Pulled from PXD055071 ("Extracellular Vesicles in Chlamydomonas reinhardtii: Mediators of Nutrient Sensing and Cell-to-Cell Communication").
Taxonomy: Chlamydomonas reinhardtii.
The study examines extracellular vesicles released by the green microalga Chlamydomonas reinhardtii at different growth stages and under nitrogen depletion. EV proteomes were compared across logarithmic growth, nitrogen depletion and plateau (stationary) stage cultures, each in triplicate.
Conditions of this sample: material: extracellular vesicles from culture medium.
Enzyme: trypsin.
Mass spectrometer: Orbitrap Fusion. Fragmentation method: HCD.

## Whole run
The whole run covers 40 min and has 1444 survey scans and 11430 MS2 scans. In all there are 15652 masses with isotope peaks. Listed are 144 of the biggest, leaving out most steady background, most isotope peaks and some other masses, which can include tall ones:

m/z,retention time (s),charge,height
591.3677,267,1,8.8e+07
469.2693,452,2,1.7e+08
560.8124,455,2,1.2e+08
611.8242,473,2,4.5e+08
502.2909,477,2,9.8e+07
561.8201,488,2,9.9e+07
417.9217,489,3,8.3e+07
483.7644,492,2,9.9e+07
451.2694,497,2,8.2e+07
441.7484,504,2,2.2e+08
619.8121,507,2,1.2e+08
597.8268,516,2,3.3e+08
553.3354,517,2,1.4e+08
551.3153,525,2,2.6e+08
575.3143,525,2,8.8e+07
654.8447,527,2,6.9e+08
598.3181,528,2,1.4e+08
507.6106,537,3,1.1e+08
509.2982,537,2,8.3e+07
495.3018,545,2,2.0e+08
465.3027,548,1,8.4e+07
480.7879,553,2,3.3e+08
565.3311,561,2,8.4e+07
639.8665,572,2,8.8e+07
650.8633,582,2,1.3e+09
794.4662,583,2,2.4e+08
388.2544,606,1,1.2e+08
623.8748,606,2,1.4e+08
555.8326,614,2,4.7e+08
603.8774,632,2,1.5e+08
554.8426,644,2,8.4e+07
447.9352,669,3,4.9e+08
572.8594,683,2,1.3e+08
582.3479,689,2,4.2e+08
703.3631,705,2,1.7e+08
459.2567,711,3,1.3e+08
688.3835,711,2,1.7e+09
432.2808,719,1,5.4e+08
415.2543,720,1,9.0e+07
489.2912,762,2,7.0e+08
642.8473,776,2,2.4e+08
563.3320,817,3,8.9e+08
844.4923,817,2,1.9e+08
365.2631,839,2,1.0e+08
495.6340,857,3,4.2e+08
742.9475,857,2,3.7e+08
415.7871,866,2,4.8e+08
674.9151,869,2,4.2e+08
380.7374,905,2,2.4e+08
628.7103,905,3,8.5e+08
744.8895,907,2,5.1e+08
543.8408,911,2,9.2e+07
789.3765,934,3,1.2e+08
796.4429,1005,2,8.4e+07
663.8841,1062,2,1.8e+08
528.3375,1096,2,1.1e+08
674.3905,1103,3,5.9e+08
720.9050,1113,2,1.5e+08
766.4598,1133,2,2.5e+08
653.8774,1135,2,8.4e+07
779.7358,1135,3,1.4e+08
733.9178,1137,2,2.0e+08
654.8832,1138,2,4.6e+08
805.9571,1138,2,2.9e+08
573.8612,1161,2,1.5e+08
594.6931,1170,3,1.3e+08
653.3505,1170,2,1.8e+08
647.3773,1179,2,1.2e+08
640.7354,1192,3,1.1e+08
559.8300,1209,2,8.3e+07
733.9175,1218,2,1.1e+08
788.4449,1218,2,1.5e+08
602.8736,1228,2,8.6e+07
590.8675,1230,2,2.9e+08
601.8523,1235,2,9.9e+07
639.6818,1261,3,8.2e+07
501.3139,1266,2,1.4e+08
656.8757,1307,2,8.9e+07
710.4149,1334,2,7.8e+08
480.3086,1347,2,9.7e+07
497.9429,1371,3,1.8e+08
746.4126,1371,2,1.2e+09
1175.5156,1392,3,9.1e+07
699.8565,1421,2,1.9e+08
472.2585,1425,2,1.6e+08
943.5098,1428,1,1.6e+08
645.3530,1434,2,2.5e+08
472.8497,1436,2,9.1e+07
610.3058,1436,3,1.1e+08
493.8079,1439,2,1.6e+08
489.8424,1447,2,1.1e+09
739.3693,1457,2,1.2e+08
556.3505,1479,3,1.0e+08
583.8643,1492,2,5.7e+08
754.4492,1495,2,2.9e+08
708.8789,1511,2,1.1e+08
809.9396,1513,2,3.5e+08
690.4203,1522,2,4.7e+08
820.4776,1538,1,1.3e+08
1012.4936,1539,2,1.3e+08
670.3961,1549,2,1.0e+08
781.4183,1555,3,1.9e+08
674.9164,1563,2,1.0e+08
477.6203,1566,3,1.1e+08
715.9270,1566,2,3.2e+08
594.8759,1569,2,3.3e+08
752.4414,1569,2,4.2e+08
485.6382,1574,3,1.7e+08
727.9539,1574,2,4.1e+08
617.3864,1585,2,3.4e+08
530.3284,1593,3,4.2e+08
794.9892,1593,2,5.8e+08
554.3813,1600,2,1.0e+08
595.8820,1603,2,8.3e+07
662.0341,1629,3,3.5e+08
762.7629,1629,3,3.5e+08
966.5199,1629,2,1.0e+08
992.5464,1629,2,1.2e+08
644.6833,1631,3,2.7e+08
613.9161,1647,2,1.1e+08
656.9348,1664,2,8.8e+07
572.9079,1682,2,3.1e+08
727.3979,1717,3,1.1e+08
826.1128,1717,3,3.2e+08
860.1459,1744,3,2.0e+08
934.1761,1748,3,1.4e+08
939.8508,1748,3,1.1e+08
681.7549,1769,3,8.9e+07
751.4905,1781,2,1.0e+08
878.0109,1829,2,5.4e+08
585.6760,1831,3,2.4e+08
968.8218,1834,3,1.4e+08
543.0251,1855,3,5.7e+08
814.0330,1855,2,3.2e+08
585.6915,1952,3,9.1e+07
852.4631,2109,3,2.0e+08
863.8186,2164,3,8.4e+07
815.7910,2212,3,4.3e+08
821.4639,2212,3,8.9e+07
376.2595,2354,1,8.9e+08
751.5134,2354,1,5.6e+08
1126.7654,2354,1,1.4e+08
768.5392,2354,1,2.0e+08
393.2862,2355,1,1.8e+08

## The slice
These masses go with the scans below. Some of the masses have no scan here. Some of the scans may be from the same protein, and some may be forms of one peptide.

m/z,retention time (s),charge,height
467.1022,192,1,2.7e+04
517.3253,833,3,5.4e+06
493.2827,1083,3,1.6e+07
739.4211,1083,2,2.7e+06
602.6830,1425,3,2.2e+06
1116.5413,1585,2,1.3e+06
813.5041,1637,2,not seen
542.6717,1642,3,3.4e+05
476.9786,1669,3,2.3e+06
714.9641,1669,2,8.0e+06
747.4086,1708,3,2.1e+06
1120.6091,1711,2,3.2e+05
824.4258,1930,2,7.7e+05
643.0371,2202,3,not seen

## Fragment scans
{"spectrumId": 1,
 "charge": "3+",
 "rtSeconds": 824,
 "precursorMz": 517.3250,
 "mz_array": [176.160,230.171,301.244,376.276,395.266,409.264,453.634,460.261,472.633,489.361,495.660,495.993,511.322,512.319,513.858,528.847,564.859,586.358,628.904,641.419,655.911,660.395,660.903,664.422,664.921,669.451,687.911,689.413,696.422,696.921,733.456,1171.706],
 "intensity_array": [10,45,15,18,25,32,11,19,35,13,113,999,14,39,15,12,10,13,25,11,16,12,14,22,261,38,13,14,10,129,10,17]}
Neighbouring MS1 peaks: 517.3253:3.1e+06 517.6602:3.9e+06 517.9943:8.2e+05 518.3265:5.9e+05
Fragment matches: 495.993 prec-CH4SO³⁺; 230.171 tag ion; 669.451 y4-CH4SO; 409.264 b3²⁺; 460.261 b2; 376.276 y1; 511.322 prec-H2O³⁺; 489.361 y2; 733.456 y4
Sequence: [+229.1629]-TEK[+229.1629]PM[+15.9949]LK[+229.1629] (prob. 90%)

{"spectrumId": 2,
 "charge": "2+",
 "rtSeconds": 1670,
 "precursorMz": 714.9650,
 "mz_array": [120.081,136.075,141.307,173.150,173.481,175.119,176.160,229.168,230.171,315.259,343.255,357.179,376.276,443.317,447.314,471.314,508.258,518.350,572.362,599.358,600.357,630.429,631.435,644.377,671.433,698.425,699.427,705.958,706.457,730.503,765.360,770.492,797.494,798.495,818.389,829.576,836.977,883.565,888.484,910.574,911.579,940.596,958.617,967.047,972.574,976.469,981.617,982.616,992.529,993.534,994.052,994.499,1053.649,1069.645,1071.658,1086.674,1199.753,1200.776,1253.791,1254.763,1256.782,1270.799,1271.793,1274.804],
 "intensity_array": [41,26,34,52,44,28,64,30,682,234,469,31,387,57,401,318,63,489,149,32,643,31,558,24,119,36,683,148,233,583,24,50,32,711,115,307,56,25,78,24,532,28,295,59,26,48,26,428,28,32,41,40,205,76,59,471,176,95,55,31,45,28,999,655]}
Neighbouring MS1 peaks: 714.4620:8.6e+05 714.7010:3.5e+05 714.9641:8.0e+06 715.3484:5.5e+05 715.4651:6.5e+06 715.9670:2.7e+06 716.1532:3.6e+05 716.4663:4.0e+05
Fragment matches: 798.495 b5; 699.427 b4; 230.171 tag ion; 600.357 b3; 730.503 y5; 631.435 y4; 911.579 b6; 518.350 y3; 1086.674 y8; 343.255 b1; 982.616 b7; 447.314 y2; 376.276 y1; 471.314 b2; 829.576 y6; 958.617 y7; 315.259 a1; 706.457 prec-NH3²⁺; 1053.649 b8; 572.362 a3; 705.958 prec-H2O²⁺; 671.433 a4; 1069.645 y8-NH3; 443.317 a2; 357.179 int(QEV); 940.596 y7-H2O
Sequence: [+229.1629]-LQEVVLAAK[+229.1629] (prob. 99%)

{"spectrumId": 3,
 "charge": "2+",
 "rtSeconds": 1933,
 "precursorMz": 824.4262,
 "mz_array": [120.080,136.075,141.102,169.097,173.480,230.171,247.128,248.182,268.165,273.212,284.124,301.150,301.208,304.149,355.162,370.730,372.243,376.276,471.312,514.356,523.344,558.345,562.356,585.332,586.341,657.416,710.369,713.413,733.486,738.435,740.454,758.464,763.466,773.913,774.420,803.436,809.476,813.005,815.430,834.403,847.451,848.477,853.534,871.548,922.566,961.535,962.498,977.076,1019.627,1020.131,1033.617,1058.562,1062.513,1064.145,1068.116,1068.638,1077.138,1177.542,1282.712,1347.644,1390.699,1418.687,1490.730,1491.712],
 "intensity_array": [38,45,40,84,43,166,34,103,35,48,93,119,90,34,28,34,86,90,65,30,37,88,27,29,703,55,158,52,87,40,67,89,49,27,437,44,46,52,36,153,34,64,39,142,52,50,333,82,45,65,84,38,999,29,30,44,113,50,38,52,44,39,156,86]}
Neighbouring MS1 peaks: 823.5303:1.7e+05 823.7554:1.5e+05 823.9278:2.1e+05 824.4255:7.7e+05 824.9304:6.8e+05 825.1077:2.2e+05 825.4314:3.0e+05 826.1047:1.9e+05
Fragment matches: none
Sequence: unassigned

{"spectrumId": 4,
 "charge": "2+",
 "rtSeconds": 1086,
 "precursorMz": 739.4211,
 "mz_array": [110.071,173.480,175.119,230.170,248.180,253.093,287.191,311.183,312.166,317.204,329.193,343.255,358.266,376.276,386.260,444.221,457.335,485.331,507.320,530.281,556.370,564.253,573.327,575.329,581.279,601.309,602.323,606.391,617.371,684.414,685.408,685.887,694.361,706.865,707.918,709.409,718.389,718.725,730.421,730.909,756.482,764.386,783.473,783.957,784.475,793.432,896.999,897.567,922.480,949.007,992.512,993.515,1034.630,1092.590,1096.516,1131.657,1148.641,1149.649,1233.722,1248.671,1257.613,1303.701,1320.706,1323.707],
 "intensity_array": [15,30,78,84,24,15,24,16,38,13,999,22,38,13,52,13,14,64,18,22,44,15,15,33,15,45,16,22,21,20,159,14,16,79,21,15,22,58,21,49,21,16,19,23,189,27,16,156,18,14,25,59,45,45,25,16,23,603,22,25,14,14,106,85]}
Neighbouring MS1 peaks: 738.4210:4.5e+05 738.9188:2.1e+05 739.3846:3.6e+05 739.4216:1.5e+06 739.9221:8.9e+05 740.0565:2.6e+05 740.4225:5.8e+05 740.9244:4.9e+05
Fragment matches: 329.193 y3; 1149.649 b9; 784.475 b6; 685.408 b5; 897.567 b7; 230.170 tag ion; 175.119 y1; 485.331 b3; 993.515 y9; 386.260 b2; 730.909 prec-NH3²⁺; 1092.590 y10; 1034.630 b8; 556.370 b4; 312.166 y3-NH3; 358.266 a2; 575.329 b9²⁺; 793.432 y7; 287.191 b1; 756.482 a6; 730.421 prec-H2O²⁺; 922.480 y8; 694.361 y6; 311.183 y3-H2O; 581.279 y5; 564.253 y5-NH3; 110.071 immonium H; 253.093 int(HD); 1303.701 b11; 457.335 a3; 444.221 y4
Sequence: [+229.1629]-GVVAEVIHDPGR (prob. 99%)

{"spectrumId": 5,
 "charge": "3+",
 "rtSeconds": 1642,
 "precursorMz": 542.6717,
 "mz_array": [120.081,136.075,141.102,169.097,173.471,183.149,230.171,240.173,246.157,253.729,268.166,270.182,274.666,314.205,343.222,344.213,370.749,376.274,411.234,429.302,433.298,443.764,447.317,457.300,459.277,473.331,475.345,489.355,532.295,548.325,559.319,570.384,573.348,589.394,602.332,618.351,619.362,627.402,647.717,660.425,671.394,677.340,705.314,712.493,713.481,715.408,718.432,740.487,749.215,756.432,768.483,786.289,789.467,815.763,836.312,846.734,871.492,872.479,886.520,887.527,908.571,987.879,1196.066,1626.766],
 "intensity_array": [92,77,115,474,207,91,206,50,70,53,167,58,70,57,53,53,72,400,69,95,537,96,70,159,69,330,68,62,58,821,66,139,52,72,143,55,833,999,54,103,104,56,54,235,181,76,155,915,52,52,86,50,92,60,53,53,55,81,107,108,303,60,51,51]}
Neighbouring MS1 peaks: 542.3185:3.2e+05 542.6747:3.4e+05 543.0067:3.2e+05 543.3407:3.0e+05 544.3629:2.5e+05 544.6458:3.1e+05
Fragment matches: 627.402 b5; 740.487 b6; 619.362 y4; 548.325 y3; 433.298 y2; 169.097 int(PA); 376.274 y1; 908.571 b8; 712.493 a6; 230.171 tag ion; 268.166 int(GIP); 457.300 b3; 718.432 y5; 602.332 y4-NH3; 570.384 b4; 141.102 int(PA-CO); 887.527 y7 13C; 886.520 y7; 443.764 y7²⁺; 429.302 a3; 789.467 y6; 274.666 y3²⁺; 344.213 b2
Sequence: [+229.1629]-GGIIGIPAVAN[+0.9840]GK[+229.1629] (prob. 99%)

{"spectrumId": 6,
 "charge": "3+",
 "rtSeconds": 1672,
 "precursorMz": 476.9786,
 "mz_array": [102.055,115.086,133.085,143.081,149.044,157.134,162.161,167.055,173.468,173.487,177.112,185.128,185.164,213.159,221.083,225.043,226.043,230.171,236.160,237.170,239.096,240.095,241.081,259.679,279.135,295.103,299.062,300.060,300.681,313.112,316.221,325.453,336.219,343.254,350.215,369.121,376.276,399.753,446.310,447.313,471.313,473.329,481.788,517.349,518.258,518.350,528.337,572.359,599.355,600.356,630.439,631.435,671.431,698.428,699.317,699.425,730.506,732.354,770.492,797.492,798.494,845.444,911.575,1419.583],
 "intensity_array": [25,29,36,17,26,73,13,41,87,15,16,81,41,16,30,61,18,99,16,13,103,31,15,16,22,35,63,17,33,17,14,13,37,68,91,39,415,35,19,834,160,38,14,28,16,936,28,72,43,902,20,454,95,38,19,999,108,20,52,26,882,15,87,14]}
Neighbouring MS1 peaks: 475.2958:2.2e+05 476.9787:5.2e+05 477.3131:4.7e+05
The same neutral mass as scan 2, in a different charge state and at about the same time. Recurring here: that scan's b4, b5, b6, y1, y2, y3, y4 and y5.
Fragment matches: 699.425 b4; 518.350 y3; 600.356 b3; 798.494 b5; 447.313 y2; 631.435 y4; 376.276 y1; 471.313 b2; 730.506 y5; 230.171 tag ion; 671.431 a4; 911.575 b6; 185.128 int(LA); 157.134 int(LA-CO); 572.359 a3; 343.254 b1; 185.164 int(VL-CO); 115.086 int(AA-CO); 102.055 immonium E; 143.081 int(AA); 259.679 y3²⁺; 213.159 int(VL); 316.221 y4²⁺
Sequence: [+229.1629]-LQEVVLAAK[+229.1629] (prob. 99%)

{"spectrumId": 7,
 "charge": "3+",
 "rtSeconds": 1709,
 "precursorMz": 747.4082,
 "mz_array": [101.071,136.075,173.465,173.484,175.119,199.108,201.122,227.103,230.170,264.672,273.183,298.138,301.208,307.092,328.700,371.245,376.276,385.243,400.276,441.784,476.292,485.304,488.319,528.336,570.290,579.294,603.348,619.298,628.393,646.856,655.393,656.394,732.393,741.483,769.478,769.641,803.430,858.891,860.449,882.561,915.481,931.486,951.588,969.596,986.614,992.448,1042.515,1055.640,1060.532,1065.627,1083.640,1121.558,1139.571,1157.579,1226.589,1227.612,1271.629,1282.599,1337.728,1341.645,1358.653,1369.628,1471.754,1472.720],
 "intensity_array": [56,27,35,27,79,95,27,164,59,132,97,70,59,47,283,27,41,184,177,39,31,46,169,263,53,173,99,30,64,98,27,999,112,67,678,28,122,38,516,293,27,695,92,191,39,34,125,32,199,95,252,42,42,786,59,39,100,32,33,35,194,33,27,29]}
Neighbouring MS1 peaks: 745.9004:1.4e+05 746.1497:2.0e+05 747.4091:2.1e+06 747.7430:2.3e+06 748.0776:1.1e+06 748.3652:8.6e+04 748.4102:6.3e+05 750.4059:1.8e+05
Fragment matches: 656.394 b4; 1157.579 y11; 931.486 y9; 769.478 b5; 860.449 y8; 882.561 b6; 528.336 b3; 1083.640 b8; 1060.532 y10; 1358.653 y13; 969.596 b7; 400.276 b2; 579.294 y11²⁺; 488.319 y4; 227.103 int(PE); 1042.515 y10-H2O; 803.430 y7; 732.393 y6; 1271.629 y12; 603.348 y5; 199.108 int(PE-CO); 1065.627 b8-H2O; 951.588 b7-H2O; 175.119 y1; 298.138 int(PEA); 741.483 a5; 230.170 tag ion; 301.208 b1; 101.071 immonium Q; 570.290 y11-H2O²⁺; 1139.571 y11-H2O; 1055.640 a8; 1471.754 y14; 201.122 int(LS)
Sequence: [+229.1629]-AVQQLLSNPEAGAEDTVLR (prob. 99%)

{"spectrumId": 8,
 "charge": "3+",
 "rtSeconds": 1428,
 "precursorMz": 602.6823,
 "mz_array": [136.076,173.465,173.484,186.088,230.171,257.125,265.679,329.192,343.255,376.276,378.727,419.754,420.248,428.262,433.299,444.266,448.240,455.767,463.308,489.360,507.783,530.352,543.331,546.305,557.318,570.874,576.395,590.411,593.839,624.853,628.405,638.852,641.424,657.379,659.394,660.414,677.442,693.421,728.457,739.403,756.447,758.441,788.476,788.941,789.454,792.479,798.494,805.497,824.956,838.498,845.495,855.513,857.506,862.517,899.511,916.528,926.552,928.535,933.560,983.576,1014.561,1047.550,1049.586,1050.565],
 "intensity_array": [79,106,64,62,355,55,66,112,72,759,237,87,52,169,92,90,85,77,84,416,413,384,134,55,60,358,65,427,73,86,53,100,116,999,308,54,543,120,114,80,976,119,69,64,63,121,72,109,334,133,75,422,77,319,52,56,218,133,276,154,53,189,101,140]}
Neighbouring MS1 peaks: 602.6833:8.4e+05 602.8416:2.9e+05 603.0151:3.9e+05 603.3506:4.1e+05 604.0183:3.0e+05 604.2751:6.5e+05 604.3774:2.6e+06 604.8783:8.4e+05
Fragment matches: 376.276 y1; 507.783 b6²⁺; 530.352 y3; 230.171 tag ion; 792.479 y5; 693.421 y4; 638.852 b8²⁺; 433.299 y2; 739.403 y10²⁺; 136.076 immonium Y; 265.679 y3²⁺; 557.318 b7²⁺; 628.405 b3; 1014.561 b6
Sequence: [+229.1629]-VWIRDDVYPGK[+229.1629] (prob. 99%)

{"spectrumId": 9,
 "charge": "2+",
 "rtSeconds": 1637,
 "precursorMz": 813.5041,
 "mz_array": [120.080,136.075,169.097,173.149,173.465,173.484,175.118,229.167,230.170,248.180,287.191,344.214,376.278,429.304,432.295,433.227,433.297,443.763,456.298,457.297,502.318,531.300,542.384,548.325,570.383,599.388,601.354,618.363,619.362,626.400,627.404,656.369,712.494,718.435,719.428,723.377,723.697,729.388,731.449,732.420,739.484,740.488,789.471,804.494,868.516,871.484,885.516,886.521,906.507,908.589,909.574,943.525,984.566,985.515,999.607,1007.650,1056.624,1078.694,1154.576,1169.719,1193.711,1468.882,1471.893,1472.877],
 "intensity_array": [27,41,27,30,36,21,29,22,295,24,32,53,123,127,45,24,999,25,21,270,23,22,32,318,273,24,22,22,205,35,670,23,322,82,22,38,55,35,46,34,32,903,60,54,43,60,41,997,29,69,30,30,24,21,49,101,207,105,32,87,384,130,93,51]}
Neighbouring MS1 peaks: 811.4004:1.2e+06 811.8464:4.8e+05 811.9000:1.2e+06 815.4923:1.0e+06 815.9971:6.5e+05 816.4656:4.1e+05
Same neutral mass as scan 5, at another charge and at about the same time. Recurring here: scan 5's y1, y2, y3, y4, y5, y6, y7 and y7²⁺.
Fragment matches: 433.297 y2; 886.521 y7; 740.488 b6; 627.404 b5; 1193.711 b11; 712.494 a6; 548.325 y3; 230.170 tag ion; 570.383 b4; 457.297 b3; 1056.624 y9; 619.362 y4; 429.304 a3; 376.278 y1; 1078.694 b10; 1007.650 b9; 1169.719 y10; 718.435 y5; 789.471 y6; 804.494 prec-H2O²⁺; 344.214 b2; 999.607 y8; 542.384 a4; 287.191 b1; 169.097 int(PA); 443.763 y7²⁺; 531.300 y3-NH3; 601.354 y4-H2O
Sequence: [+229.1629]-GGIIGIPAVAN[+0.9840]GK[+229.1629] (prob. 99%)

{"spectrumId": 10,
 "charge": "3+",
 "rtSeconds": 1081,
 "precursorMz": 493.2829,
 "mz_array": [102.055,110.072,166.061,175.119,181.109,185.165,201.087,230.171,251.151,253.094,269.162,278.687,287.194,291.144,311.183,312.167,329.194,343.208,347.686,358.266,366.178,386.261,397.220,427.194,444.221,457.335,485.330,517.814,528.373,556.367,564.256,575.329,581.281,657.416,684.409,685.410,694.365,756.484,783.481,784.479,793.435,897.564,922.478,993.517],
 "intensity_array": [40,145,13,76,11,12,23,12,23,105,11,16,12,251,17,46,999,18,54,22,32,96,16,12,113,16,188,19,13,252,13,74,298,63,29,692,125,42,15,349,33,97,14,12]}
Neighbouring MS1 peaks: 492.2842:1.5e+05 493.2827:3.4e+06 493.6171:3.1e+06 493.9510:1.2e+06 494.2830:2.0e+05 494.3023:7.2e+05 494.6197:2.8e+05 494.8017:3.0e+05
The same neutral mass as scan 4, in a different charge state and at about the same time. Shared peaks include that scan's y1, y3, y4, y5, y6, y7, y8 and y9.
Fragment matches: 329.194 y3; 685.410 b5; 784.479 b6; 581.281 y5; 556.367 b4; 291.144 y5²⁺; 485.330 b3; 110.072 immonium H; 694.365 y6; 444.221 y4; 253.094 int(HD); 897.564 b7; 386.261 b2; 175.119 y1; 575.329 b9²⁺; 657.416 a5; 347.686 y6²⁺; 312.167 y3-NH3; 756.484 a6; 102.055 immonium E; 793.435 y7; 366.178 int(IHD); 251.151 int(IH); 201.087 int(AE); 358.266 a2; 517.814 b8²⁺; 311.183 y3-H2O; 397.220 y7²⁺; 457.335 a3; 922.478 y8; 528.373 a4; 564.256 y5-NH3; 230.171 tag ion; 287.194 b1; 427.194 y4-NH3; 993.517 y9
Sequence: [+229.1629]-GVVAEVIHDPGR (prob. 99%)

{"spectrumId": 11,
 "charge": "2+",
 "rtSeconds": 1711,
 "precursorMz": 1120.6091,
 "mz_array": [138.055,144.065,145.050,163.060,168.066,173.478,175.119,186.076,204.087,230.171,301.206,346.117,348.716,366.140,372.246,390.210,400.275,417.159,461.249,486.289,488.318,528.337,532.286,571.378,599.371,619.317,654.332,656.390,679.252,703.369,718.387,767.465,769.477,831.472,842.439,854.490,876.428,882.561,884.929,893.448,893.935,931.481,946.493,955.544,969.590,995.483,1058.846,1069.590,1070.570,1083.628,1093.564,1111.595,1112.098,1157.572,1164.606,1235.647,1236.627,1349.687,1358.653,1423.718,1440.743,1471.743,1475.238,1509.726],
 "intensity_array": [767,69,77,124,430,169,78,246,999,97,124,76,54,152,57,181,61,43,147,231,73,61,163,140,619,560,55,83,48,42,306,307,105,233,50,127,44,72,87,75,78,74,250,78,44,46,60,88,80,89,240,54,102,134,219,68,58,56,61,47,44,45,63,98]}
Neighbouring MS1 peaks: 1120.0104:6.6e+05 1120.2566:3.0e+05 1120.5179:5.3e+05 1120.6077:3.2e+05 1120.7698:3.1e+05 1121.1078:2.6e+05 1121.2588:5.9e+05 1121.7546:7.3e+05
The same neutral mass as scan 7, in a different charge state and at about the same time. Shared peaks include that scan's b7, b8, y1, y4, y9, y11, y13 and y14.
Fragment matches: 1157.572 y11; 301.206 b1; 769.477 b5; 1112.098 prec-NH3²⁺; 230.171 tag ion; 1083.628 b8; 656.390 b4; 175.119 y1; 931.481 y9; 488.318 y4; 882.561 b6; 400.275 b2; 1358.653 y13; 528.337 b3; 1111.595 prec-H2O²⁺; 842.439 y8-H2O; 1471.743 y14; 969.590 b7
Sequence: [+229.1629]-AVQQLLSNPEAGAEDTVLR (prob. 90%)

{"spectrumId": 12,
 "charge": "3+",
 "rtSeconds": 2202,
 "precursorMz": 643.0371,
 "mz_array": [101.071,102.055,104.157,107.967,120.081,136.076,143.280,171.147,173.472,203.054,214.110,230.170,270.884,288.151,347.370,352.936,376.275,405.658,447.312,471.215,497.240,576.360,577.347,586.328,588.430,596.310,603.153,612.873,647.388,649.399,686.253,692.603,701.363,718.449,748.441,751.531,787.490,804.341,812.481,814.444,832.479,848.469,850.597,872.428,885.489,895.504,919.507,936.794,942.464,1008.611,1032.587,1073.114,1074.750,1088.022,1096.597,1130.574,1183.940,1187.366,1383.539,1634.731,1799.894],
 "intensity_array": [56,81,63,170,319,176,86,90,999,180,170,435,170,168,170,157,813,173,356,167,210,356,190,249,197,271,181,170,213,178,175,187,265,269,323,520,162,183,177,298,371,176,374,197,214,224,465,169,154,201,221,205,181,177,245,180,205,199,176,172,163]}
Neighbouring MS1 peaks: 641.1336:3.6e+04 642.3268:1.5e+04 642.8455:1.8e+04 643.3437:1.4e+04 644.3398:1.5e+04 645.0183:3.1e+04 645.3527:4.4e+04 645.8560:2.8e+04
Fragment matches: 376.275 y1; 919.507 b7; 230.170 tag ion; 447.312 y2; 576.360 y3; 748.441 y5; 120.081 immonium F; 895.504 y6; 1032.587 b8; 647.388 y4; 1008.611 y7; 848.469 b6; 102.055 immonium E
Sequence: [+229.1629]-FAALSEALFTAEAK[+229.1629] (prob. 99%)

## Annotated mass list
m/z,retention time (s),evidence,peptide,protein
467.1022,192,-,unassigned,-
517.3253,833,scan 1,[+229.1629]-TEK[+229.1629]PM[+15.9949]LK[+229.1629],Uncharacterized protein (A0A2K3D552)
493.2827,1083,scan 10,[+229.1629]-GVVAEVIHDPGR,Uncharacterized protein (A0A2K3D552)
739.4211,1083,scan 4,[+229.1629]-GVVAEVIHDPGR,Uncharacterized protein (A0A2K3D552)
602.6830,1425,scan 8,[+229.1629]-VWIRDDVYPGK[+229.1629],Pyrrolo-quinoline quinone repeat domain-containing protein (A0A2K3E5U2)
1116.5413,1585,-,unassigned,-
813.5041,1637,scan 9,[+229.1629]-GGIIGIPAVAN[+0.9840]GK[+229.1629],Pyrrolo-quinoline quinone repeat domain-containing protein (A0A2K3E5U2)
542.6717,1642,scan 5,[+229.1629]-GGIIGIPAVAN[+0.9840]GK[+229.1629],Pyrrolo-quinoline quinone repeat domain-containing protein (A0A2K3E5U2)
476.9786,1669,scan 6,[+229.1629]-LQEVVLAAK[+229.1629],Pyrrolo-quinoline quinone repeat domain-containing protein (A0A2K3E5U2)
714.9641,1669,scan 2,[+229.1629]-LQEVVLAAK[+229.1629],Pyrrolo-quinoline quinone repeat domain-containing protein (A0A2K3E5U2)
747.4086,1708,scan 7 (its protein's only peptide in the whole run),[+229.1629]-AVQQLLSNPEAGAEDTVLR,Uncharacterized protein (A8J5Y7) (rests on one peptide)
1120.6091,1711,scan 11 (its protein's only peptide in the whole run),[+229.1629]-AVQQLLSNPEAGAEDTVLR,Uncharacterized protein (A8J5Y7) (rests on one peptide)
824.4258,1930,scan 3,unassigned,-
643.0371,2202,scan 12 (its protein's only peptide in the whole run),[+229.1629]-FAALSEALFTAEAK[+229.1629],SKI-interacting protein SKIP SNW domain-containing protein (A0A2K3E831) (rests on one peptide)

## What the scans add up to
- Scans 1, 4 and 10: 2 peptides of Uncharacterized protein (CHLRE_12g535851v5, A0A2K3D552). These scans cover residues 71-82 and 203-209 of its 287 residues.
- Scans 2, 5, 6, 8 and 9: 3 peptides of Pyrrolo-quinoline quinone repeat domain-containing protein (CHLRE_01g017600v5, A0A2K3E5U2). These scans cover residues 312-322, 553-565 and 1018-1026 of its 1038 residues.